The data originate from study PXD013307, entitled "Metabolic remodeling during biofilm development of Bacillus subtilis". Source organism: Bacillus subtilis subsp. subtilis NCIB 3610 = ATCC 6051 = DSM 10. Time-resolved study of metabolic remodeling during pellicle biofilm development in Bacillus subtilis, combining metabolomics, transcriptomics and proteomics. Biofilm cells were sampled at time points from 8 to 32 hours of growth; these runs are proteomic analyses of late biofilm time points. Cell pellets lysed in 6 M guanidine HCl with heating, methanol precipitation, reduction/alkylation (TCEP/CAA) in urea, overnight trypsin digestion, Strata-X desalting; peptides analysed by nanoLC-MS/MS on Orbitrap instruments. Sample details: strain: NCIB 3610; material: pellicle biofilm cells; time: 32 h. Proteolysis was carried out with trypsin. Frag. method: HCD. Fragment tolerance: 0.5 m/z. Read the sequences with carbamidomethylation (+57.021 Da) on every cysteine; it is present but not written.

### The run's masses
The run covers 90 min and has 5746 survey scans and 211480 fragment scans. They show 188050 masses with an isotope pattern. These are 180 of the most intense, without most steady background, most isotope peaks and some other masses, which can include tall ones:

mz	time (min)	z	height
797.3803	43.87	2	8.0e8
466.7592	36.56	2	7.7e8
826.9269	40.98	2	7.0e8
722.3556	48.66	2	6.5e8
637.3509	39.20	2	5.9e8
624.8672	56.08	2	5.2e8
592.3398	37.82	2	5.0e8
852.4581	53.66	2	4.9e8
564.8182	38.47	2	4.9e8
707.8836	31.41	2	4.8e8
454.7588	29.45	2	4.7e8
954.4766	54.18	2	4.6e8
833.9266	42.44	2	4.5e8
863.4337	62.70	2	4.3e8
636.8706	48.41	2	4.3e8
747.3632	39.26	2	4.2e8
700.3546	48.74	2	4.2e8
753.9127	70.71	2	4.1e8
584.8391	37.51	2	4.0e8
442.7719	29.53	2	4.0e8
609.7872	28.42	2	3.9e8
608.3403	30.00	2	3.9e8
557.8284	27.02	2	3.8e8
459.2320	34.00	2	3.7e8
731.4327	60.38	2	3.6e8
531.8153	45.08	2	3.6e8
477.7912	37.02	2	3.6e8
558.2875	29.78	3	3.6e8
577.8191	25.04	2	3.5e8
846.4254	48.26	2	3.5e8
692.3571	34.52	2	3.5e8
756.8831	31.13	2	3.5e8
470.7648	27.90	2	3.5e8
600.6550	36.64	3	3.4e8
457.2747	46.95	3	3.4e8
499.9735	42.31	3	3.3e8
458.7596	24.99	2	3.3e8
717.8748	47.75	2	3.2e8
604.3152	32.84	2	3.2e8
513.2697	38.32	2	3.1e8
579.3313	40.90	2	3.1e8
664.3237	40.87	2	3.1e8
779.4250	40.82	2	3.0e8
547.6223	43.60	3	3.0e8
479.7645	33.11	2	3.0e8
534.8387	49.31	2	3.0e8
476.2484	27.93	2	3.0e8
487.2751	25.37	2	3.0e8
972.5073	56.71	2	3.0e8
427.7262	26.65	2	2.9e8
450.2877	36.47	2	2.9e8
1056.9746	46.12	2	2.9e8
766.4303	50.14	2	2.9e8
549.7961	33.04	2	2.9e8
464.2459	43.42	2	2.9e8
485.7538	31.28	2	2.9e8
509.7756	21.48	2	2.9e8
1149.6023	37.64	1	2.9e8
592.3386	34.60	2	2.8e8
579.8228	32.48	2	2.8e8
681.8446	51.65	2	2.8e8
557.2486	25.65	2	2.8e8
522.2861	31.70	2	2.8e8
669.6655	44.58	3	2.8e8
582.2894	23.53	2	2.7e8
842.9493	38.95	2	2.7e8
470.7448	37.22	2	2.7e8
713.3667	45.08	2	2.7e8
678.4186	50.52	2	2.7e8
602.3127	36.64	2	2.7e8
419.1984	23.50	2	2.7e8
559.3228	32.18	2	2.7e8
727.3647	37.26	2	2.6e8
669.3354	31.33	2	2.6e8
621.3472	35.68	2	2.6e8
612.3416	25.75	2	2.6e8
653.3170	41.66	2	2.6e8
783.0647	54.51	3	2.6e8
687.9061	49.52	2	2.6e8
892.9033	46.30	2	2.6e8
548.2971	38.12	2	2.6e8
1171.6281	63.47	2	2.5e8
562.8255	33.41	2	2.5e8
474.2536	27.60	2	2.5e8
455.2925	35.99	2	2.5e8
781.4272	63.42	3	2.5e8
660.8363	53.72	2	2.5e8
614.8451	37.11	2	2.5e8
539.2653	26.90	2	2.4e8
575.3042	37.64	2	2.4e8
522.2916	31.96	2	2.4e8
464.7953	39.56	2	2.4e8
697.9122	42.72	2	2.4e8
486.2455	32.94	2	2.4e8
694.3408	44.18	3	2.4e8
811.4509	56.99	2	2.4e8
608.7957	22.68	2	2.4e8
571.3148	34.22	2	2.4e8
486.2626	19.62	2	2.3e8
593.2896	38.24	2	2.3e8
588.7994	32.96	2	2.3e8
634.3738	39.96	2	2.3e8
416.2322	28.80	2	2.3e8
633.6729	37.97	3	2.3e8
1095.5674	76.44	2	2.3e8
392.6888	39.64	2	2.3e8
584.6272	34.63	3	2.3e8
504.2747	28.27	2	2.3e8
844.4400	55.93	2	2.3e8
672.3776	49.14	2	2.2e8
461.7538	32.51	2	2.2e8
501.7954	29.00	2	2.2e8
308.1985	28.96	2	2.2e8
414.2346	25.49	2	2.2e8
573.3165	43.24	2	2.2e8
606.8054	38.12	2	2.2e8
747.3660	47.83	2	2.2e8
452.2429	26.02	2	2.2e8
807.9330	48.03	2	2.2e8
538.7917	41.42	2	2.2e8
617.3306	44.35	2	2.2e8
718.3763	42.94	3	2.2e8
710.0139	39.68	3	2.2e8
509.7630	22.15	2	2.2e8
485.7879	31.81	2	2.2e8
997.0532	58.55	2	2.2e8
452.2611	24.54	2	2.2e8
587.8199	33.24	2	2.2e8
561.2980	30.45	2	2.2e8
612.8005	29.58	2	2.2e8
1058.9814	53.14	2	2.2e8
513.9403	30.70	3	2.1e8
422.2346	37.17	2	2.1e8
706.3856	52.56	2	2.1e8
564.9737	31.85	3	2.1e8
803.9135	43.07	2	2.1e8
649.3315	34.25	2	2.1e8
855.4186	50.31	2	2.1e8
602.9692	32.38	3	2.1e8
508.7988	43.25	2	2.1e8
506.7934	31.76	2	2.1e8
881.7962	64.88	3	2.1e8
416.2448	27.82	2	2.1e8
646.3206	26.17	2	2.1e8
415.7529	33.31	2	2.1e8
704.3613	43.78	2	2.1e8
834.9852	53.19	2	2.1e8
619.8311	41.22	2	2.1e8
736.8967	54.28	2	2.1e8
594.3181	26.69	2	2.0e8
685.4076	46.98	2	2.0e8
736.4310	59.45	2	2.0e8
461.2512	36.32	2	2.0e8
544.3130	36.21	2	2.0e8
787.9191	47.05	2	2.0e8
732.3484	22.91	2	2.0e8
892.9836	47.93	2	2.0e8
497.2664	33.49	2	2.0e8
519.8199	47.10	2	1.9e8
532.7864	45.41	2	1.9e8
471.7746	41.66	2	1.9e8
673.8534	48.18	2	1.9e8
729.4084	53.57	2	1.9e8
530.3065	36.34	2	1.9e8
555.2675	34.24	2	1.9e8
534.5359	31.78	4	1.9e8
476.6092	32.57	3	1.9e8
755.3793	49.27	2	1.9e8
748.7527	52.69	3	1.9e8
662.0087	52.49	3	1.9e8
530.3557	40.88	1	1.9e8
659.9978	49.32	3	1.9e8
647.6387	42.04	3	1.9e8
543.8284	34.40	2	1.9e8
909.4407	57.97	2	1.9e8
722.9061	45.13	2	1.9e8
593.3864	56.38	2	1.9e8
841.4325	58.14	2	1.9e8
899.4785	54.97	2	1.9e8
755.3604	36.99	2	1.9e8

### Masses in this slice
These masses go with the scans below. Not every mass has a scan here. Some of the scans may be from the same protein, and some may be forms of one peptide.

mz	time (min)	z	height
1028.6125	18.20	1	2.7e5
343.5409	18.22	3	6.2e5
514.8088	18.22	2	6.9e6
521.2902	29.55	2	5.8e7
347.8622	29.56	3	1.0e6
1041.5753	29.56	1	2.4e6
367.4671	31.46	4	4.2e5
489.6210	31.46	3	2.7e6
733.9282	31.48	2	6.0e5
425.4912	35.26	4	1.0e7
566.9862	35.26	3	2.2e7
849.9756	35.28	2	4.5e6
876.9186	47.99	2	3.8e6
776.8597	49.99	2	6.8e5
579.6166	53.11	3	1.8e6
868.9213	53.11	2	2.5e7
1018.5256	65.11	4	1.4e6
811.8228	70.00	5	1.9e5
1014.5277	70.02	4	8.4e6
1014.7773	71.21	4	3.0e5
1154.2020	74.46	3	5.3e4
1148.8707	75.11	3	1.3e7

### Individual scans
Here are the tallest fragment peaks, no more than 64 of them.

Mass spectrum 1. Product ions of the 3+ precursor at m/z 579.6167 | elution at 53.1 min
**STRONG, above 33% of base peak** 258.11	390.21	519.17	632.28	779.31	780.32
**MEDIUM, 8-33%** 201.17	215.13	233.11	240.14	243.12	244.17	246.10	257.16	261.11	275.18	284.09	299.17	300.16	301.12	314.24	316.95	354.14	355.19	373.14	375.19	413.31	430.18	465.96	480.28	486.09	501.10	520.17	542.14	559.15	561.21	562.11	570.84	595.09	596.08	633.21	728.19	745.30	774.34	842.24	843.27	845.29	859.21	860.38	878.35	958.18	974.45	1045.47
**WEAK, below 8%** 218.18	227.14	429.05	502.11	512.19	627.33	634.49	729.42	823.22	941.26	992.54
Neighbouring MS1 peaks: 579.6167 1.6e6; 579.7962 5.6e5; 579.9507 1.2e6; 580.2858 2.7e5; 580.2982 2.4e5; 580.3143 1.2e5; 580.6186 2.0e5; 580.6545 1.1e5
Peak assignments: 258.11 -> y2-NH3, 275.18 -> y2, 299.17 -> b3, 373.14 -> y3-NH3 or b6++, 390.21 -> y3, 430.18 -> b4, 519.17 -> y4, 520.17 -> y4 iso1, 542.14 -> b5-NH3, 559.15 -> b5, 632.28 -> y5, 633.21 -> y5 iso1, 745.30 -> b6, 779.31 -> y6, 780.32 -> y6 iso1, 878.35 -> y7, 941.26 -> b8-NH3, 992.54 -> y8
Peptide call: LANMEWNVFLEDQK (confidence 0.99)
Source protein: Dipeptide-binding protein DppE (dppE, P26906)

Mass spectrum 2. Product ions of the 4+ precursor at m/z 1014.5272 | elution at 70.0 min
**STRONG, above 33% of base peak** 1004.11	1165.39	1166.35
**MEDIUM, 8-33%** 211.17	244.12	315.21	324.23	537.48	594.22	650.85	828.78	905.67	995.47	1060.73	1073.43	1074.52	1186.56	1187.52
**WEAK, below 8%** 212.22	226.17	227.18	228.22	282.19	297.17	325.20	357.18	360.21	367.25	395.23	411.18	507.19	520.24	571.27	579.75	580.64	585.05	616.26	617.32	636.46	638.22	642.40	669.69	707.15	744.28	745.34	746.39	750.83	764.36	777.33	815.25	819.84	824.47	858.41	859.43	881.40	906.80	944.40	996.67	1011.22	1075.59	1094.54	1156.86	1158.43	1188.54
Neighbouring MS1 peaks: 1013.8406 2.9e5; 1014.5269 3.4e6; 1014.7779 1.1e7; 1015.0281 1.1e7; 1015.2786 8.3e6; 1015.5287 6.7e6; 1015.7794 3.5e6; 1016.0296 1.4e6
Peak assignments: 228.22 -> y2-H2O, 357.18 -> y3-NH3, 537.48 -> b9++, 594.22 -> b10++, 616.26 -> b5, 617.32 -> y5, 744.28 -> b6, 745.34 -> y6, 746.39 -> y6 iso1, 815.25 -> b7, 828.78 -> b14++, 858.41 -> y7, 859.43 -> y7 iso1, 905.67 -> y14++, 944.40 -> b8, 995.47 -> y8, 996.67 -> y8 iso1, 1073.43 -> b9, 1074.52 -> b9 iso1, 1094.54 -> y9, 1165.39 -> y19++, 1186.56 -> b10, 1187.52 -> b10 iso1
Peptide call: FSLMHQAEELLINEAPIIPVYFYNQVHLQNEQVK (confidence 0.99)
Source protein: Dipeptide-binding protein DppE (dppE, P26906)

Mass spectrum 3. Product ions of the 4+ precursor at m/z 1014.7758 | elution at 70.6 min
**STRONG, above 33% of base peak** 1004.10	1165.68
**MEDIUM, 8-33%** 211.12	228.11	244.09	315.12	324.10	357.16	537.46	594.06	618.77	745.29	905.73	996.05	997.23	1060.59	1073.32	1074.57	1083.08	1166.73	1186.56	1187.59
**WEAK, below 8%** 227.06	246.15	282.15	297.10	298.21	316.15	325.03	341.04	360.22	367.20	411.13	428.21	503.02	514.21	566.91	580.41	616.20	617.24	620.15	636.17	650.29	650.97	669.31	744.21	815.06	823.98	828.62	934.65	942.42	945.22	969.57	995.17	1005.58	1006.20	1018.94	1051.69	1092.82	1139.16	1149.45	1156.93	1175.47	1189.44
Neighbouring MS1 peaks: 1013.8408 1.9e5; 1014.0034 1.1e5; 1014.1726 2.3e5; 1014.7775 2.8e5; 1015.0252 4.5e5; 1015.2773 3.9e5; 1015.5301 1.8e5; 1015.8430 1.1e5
Relative to scan 2, the neutral mass is about 0.99 Da heavier. The peaks in common include that scan's b9, b9++, b10, b10++, y5, y6, y14++ and y19++.
Peak assignments: 228.11 -> y2-H2O, 246.15 -> y2, 357.16 -> y3-NH3, 537.46 -> b9++, 594.06 -> b10++, 616.20 -> b5, 617.24 -> y5, 650.29 -> b11++, 669.31 -> y11++, 744.21 -> b6, 745.29 -> y6, 905.73 -> y14++, 1004.10 -> y16++, 1060.59 -> y17++, 1073.32 -> b9, 1165.68 -> y19++, 1186.56 -> b10, 1187.59 -> b10 iso1
Peptide call: FSLMHQAEELLINEAPIIPVYFYN[Deamidated]QVHLQNEQVK (confidence 0.55) or FSLMHQAEELLINEAPIIPVYFYNQ[Deamidated]VHLQNEQVK (confidence 0.25)
The fragments leave the site open.
Source protein: Dipeptide-binding protein DppE (dppE, P26906), if the peptide is right

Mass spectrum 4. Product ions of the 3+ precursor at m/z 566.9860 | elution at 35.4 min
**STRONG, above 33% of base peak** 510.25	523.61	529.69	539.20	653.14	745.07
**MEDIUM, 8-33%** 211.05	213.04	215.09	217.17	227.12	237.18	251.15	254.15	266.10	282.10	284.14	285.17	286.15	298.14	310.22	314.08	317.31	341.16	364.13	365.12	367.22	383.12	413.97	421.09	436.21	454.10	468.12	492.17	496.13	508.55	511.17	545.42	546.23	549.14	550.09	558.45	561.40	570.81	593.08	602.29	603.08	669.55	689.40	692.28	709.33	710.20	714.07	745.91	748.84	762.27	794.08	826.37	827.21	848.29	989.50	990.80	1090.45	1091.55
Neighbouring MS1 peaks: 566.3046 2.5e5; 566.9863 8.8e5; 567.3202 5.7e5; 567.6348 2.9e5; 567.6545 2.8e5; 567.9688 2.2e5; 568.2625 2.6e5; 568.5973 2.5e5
Peak assignments: 211.05 -> b2, 254.15 -> a3, 266.10 -> y2-H2O, 282.10 -> b3, 284.14 -> y2, 413.97 -> y7++, 492.17 -> y4-H2O, 496.13 -> b5, 510.25 -> y4, 511.17 -> y4 iso1, 529.69 -> y14+++, 602.29 -> y10++, 653.14 -> y11++, 709.33 -> y12++, 745.07 -> y13++, 826.37 -> y7, 989.50 -> y8, 1090.45 -> y9
Peptide call: LPAITLTYSTKPEHK (confidence 0.99)
Source protein: Dipeptide-binding protein DppE (dppE, P26906)

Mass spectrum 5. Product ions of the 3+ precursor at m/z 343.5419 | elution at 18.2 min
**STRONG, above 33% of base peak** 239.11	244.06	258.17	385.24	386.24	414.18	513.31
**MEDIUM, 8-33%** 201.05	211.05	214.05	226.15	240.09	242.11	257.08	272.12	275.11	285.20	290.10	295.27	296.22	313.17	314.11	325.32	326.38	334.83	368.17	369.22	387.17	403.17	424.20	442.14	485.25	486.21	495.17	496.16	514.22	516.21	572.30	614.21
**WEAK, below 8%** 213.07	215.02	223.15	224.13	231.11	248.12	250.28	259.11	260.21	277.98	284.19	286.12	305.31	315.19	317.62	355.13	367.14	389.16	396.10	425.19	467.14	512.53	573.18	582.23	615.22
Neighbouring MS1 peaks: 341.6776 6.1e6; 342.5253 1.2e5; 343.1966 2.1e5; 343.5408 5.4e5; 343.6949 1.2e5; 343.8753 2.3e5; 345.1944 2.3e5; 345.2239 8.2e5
Peak assignments: 242.11 -> b2, 257.08 -> b5++ or y2-H2O, 275.11 -> y2, 285.20 -> a3, 313.17 -> b3, 385.24 -> y3-H2O or y7-H2O++, 403.17 -> y3, 424.20 -> b4-H2O, 513.31 -> b5, 514.22 -> b5 iso1, 516.21 -> y4
Peptide call: KIAEAIQQK (confidence 0.99)
Source protein: Dipeptide-binding protein DppE (dppE, P26906)

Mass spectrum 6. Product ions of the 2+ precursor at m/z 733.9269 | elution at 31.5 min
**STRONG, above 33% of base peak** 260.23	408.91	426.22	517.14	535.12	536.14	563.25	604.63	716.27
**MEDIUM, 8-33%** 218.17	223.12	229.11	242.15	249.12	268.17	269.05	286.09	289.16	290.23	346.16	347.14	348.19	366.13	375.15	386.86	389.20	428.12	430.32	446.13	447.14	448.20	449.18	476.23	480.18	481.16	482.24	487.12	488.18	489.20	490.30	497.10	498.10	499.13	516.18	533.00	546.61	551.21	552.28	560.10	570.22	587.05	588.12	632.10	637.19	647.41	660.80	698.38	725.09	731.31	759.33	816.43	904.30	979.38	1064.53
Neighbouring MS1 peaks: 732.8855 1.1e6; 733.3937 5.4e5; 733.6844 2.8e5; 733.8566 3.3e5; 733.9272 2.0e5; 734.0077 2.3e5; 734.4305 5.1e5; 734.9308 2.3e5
Peak assignments: 242.15 -> a3 or y2-H2O, 260.23 -> y2, 375.15 -> y3, 408.91 -> b8++, 426.22 -> b4, 488.18 -> y4, 490.30 -> b9++, 563.25 -> b5, 725.09 -> precursor-H2O++, 759.33 -> b7, 816.43 -> b8, 904.30 -> y8, 979.38 -> b9
Peptide call: GIVRHPVGYIDLK (confidence 0.99)
Source protein: Dipeptide-binding protein DppE (dppE, P26906)

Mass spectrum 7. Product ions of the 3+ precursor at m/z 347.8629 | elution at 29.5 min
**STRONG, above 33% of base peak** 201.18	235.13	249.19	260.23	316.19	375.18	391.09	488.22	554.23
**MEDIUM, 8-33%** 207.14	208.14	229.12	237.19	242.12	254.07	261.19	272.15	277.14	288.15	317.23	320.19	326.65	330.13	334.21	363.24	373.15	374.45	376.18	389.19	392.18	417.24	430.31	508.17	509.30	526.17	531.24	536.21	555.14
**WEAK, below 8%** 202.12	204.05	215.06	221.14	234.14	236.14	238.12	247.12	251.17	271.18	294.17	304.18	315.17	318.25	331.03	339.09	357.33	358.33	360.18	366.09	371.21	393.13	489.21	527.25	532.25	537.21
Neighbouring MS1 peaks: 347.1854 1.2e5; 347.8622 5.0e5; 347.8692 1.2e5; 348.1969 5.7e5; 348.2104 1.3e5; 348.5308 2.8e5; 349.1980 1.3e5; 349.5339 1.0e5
Compared with scan 6, the neutral mass is about 425.27 Da lighter. Recurring here: that scan's y2, y3 and y4. Shifted by that mass: scan 6's b8 to 391.09 (b4 here), b9 to 554.23 (b5 here).
Peak assignments: 207.14 -> a2, 235.13 -> b2, 242.12 -> y2-H2O, 260.23 -> y2, 316.19 -> b3-H2O, 334.21 -> b3 or b6++, 375.18 -> y3, 376.18 -> y3 iso1, 391.09 -> b4, 392.18 -> b4 iso1, 488.22 -> y4, 489.21 -> y4 iso1, 554.23 -> b5, 555.14 -> b5 iso1
Peptide call: HPVGYIDLK (confidence 0.99)
Source protein: Dipeptide-binding protein DppE (dppE, P26906)

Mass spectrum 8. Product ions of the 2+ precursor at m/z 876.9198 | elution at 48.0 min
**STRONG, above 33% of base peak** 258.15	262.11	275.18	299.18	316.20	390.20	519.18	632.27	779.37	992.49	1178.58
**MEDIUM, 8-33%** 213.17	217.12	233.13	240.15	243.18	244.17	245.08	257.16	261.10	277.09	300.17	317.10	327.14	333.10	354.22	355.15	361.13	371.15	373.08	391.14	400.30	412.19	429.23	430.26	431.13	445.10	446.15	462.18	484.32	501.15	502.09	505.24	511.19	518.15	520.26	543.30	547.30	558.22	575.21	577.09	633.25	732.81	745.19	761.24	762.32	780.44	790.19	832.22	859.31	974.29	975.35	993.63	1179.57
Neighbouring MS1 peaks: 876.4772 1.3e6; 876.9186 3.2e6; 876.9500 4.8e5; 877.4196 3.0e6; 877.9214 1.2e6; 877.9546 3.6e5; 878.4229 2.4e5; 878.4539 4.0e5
Relative to scan 1, the neutral mass is about 16.00 Da heavier. Recurring here: that scan's b3, y2, y3, y4, y5, y6 and y8. Shifted by that mass: scan 1's b4 to 446.15, b5 to 575.21, b6 to 761.24.
Peak assignments: 257.16 -> y2-H2O, 258.15 -> y2-NH3, 275.18 -> y2, 299.18 -> b3, 390.20 -> y3, 429.23 -> b4-NH3, 446.15 -> b4, 519.18 -> y4, 520.26 -> y4 iso1, 547.30 -> a5, 558.22 -> b5-NH3, 575.21 -> b5, 632.27 -> y5, 633.25 -> y5 iso1, 761.24 -> b6, 762.32 -> y6-NH3, 779.37 -> y6, 780.44 -> y6 iso1, 992.49 -> y8, 993.63 -> y8 iso1, 1178.58 -> y9, 1179.57 -> y9 iso1
Peptide call: LANM[Oxidation]EWNVFLEDQK (confidence 0.99)
Source protein: Dipeptide-binding protein DppE (dppE, P26906)

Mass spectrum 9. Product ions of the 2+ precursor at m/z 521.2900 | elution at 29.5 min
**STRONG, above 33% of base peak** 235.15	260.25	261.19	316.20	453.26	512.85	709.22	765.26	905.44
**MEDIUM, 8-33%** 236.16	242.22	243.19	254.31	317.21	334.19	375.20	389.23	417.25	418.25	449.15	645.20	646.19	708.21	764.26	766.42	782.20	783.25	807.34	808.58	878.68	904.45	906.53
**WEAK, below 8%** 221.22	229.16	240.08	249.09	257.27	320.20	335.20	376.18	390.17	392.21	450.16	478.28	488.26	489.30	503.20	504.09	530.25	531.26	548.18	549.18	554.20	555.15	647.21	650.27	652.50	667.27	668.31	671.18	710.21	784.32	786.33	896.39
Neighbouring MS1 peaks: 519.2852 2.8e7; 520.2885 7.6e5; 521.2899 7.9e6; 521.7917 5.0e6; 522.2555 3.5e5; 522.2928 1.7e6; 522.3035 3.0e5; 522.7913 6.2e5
The same neutral mass as scan 7, in a different charge state and at about the same time. Recurring here: scan 7's b2, b5, y2, y3 and y4.
Peak assignments: 235.15 -> b2, 242.22 -> y2-H2O, 260.25 -> y2, 316.20 -> b3-H2O, 334.19 -> b3, 375.20 -> y3, 488.26 -> y4, 554.20 -> b5, 667.27 -> b6, 708.21 -> y6, 764.26 -> b7-H2O, 782.20 -> b7, 807.34 -> y7, 904.45 -> y8
Peptide call: HPVGYIDLK (confidence 0.99)
Source protein: Dipeptide-binding protein DppE (dppE, P26906)

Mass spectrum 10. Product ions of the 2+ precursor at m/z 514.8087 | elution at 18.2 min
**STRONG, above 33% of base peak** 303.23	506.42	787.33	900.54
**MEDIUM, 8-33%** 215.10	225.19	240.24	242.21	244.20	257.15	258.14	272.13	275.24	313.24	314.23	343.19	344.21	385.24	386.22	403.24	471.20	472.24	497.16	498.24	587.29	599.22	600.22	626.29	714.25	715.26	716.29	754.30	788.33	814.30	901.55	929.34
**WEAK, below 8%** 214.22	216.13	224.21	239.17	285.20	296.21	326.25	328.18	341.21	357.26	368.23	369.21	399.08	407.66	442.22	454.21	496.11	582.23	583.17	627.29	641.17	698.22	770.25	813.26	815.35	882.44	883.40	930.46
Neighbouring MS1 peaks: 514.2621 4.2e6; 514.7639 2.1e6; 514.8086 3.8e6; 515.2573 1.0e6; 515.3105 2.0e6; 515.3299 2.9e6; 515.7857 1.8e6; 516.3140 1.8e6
Same neutral mass as scan 5, in a different charge state and at about the same time. Recurring here: scan 5's b2, b3, y2 and y3.
Peak assignments: 214.22 -> a2, 224.21 -> b2-H2O, 225.19 -> b2-NH3, 242.21 -> b2, 257.15 -> y2-H2O or b5++, 258.14 -> y2-NH3, 275.24 -> y2, 285.20 -> a3, 296.21 -> b3-NH3, 313.24 -> b3, 385.24 -> y3-H2O or y7-H2O++, 403.24 -> y3, 442.22 -> b4, 496.11 -> b5-NH3, 587.29 -> y5, 626.29 -> b6, 627.29 -> b6 iso1, 698.22 -> y6-H2O, 754.30 -> b7, 787.33 -> y7, 788.33 -> y7 iso1, 883.40 -> y8-NH3, 900.54 -> y8, 901.55 -> y8 iso1
Peptide call: KIAEAIQQK (confidence 0.99)
Source protein: Dipeptide-binding protein DppE (dppE, P26906)

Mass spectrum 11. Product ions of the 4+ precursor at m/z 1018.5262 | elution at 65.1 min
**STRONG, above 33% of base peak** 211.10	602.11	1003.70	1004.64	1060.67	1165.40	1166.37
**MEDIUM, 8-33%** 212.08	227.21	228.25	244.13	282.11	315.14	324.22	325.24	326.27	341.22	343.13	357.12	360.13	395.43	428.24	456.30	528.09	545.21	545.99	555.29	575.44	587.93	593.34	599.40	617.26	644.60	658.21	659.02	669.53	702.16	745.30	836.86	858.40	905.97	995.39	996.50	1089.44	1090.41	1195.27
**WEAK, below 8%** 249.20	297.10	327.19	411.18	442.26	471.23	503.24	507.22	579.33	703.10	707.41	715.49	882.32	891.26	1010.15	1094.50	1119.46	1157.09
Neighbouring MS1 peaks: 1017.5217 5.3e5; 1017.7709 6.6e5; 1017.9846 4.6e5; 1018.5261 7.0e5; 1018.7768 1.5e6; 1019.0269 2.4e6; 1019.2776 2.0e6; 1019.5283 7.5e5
Relative to scan 2, this peptide measures about 16.00 Da heavier. Recurring here: that scan's y5, y6, y7, y8, y9 and y19++. Shifted by that mass, divided by the ion's charge: that scan's b9 to 1089.44, b9++ to 545.21, b10++ to 602.11.
Peak assignments: 357.12 -> y3-NH3, 503.24 -> y4, 545.21 -> b9++, 599.40 -> y5-H2O, 602.11 -> b10++, 617.26 -> y5, 745.30 -> y6, 858.40 -> y7, 995.39 -> y8, 996.50 -> y8 iso1, 1003.70 -> y16++, 1089.44 -> b9, 1090.41 -> b9 iso1, 1094.50 -> y9, 1165.40 -> y19++
Peptide call: FSLM[Oxidation]HQAEELLINEAPIIPVYFYNQVHLQNEQVK (confidence 0.90)
Source protein: Dipeptide-binding protein DppE (dppE, P26906)

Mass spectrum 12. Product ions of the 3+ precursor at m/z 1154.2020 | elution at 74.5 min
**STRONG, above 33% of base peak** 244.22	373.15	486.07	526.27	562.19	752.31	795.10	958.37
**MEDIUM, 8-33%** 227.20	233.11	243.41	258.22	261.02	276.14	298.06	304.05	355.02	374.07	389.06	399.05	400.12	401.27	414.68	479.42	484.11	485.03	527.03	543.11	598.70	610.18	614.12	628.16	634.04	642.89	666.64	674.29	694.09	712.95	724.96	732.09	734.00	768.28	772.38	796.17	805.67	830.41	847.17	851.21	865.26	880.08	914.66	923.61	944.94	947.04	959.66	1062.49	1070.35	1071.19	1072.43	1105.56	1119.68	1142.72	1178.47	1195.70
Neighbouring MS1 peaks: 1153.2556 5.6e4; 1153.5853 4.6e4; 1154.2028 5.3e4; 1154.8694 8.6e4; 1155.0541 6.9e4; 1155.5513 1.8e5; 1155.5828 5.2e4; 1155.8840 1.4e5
Peak assignments: 276.14 -> b2, 694.09 -> y6, 795.10 -> y7, 914.66 -> y16++, 1070.35 -> y9, 1072.43 -> b9
Peptide call: FQFSQSSFLPDYADPISFLEAFQTGNSM[Oxidation]NR (confidence 0.90)
Source protein: Dipeptide-binding protein DppE (dppE, P26906)

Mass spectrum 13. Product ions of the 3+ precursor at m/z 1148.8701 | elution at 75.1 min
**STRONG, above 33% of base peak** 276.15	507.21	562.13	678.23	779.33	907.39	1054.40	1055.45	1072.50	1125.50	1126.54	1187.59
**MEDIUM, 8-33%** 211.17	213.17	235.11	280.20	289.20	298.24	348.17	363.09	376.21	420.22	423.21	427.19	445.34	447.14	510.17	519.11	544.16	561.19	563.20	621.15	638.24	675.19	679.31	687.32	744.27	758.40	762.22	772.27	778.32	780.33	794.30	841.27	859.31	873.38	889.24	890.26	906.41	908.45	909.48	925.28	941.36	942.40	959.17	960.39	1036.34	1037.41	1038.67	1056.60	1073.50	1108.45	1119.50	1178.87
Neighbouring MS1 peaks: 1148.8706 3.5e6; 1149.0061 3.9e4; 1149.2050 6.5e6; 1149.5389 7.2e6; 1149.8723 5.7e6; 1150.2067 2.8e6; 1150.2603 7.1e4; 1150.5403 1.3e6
Against scan 12, the neutral mass is about 16.00 Da lighter. Recurring here: that scan's b2 and b9. Shifted by that mass, divided by the ion's charge: scan 12's y6 to 678.23, y7 to 779.33, y9 to 1054.40, y16++ to 906.41.
Peak assignments: 276.15 -> b2, 289.20 -> y2, 420.22 -> y3, 423.21 -> b3, 507.21 -> y4, 510.17 -> b4, 638.24 -> b5, 678.23 -> y6, 679.31 -> y6 iso1, 779.33 -> y7, 780.33 -> y7 iso1, 794.30 -> b7-H2O, 906.41 -> y16++, 907.39 -> y8, 908.45 -> y8 iso1, 941.36 -> b8-H2O, 1037.41 -> y9-NH3, 1054.40 -> y9, 1055.45 -> y9 iso1, 1072.50 -> b9, 1073.50 -> b9 iso1, 1108.45 -> y10-NH3, 1125.50 -> y10, 1126.54 -> y10 iso1
Peptide call: FQFSQSSFLPDYADPISFLEAFQTGNSMNR (confidence 0.99)
Source protein: Dipeptide-binding protein DppE (dppE, P26906)

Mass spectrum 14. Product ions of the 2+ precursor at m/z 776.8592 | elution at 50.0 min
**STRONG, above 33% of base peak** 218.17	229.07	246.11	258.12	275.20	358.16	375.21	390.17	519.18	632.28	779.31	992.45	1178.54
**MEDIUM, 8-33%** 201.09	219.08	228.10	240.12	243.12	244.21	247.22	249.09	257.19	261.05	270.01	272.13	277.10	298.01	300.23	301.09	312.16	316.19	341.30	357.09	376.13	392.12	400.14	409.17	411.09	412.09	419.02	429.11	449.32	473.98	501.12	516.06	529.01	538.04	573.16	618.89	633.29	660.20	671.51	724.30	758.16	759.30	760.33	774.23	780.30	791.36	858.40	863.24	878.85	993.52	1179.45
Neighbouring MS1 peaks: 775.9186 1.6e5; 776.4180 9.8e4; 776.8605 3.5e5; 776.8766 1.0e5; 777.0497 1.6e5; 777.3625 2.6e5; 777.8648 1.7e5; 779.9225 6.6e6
Compared with scan 1, this peptide measures about 184.12 Da lighter. The peaks in common include that scan's y2, y3, y4, y5, y6 and y8. Moved by the same mass: scan 1's b4 to 246.11 (b2 here), b5 to 375.21 (b3 here).
Peak assignments: 218.17 -> a2, 228.10 -> b2-H2O, 229.07 -> b2-NH3, 246.11 -> b2, 257.19 -> y2-H2O, 258.12 -> y2-NH3, 275.20 -> y2, 357.09 -> b3-H2O, 358.16 -> b3-NH3, 375.21 -> b3, 376.13 -> b3 iso1, 390.17 -> y3, 519.18 -> y4, 632.28 -> y5, 633.29 -> y5 iso1, 774.23 -> b6, 779.31 -> y6, 780.30 -> y6 iso1, 992.45 -> y8, 993.52 -> y8 iso1, 1178.54 -> y9, 1179.45 -> y9 iso1
Peptide call: NMEWNVFLEDQK (confidence 0.99)
Source protein: Dipeptide-binding protein DppE (dppE, P26906)

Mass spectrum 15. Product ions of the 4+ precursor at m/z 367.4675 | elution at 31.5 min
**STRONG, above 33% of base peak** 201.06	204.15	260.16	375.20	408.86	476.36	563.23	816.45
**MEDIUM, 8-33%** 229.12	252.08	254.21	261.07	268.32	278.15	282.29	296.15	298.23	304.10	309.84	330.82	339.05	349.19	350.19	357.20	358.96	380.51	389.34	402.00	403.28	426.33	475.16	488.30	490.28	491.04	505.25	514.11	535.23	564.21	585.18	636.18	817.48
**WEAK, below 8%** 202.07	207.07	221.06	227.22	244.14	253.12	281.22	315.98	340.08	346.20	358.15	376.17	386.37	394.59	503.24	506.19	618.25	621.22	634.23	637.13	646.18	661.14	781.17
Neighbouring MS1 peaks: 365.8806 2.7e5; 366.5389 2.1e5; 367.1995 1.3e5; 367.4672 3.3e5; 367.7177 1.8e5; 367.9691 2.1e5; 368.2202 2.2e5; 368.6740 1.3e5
Same neutral mass as scan 6, at another charge and at about the same time. Shared peaks include scan 6's b4, b5, b8, b8++, b9++, y2, y3 and y4.
Peak assignments: 260.16 -> y2, 282.29 -> b5++, 330.82 -> b6++, 357.20 -> y3-H2O, 375.20 -> y3, 376.17 -> y3 iso1, 380.51 -> b7++, 408.86 -> b8++, 426.33 -> b4, 488.30 -> y4, 490.28 -> b9++, 563.23 -> b5, 564.21 -> b5 iso1, 816.45 -> b8, 817.48 -> b8 iso1
Peptide call: GIVRHPVGYIDLK (confidence 0.99)
Source protein: Dipeptide-binding protein DppE (dppE, P26906)

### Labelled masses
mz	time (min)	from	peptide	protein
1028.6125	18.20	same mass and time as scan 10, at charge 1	KIAEAIQQK	dppE
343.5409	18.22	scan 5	KIAEAIQQK	dppE
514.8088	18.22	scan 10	KIAEAIQQK	dppE
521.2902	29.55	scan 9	HPVGYIDLK	dppE
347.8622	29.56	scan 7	HPVGYIDLK	dppE
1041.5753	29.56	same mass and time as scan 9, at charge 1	HPVGYIDLK	dppE
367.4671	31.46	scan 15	GIVRHPVGYIDLK	dppE
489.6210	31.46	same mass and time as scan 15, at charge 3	GIVRHPVGYIDLK	dppE
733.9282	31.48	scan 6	GIVRHPVGYIDLK	dppE
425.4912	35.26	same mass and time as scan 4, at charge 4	LPAITLTYSTKPEHK	dppE
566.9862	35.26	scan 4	LPAITLTYSTKPEHK	dppE
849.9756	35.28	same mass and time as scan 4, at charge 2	LPAITLTYSTKPEHK	dppE
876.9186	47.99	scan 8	LANM[Oxidation]EWNVFLEDQK	dppE
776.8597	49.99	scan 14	NMEWNVFLEDQK	dppE
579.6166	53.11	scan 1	LANMEWNVFLEDQK	dppE
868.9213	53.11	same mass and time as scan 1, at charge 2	LANMEWNVFLEDQK	dppE
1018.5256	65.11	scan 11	FSLM[Oxidation]HQAEELLINEAPIIPVYFYNQVHLQNEQVK	dppE
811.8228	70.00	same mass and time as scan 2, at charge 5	FSLMHQAEELLINEAPIIPVYFYNQVHLQNEQVK	dppE
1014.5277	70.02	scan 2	FSLMHQAEELLINEAPIIPVYFYNQVHLQNEQVK	dppE
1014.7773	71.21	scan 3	FSLMHQAEELLINEAPIIPVYFYN[Deamidated]QVHLQNEQVK (uncertain)	dppE, if the peptide is right
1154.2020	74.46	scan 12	FQFSQSSFLPDYADPISFLEAFQTGNSM[Oxidation]NR	dppE
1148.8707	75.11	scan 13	FQFSQSSFLPDYADPISFLEAFQTGNSMNR	dppE

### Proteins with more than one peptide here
- Scans 1, 2, 4, 5, 6, 7, 8, 9, 10, 11, 12, 13, 14 and 15: 8 peptides of Dipeptide-binding protein DppE (dppE, P26906). These scans cover residues 387-410, 421-434, 438-467 and 492-538 of its 543 residues. Scan 3 may belong here too.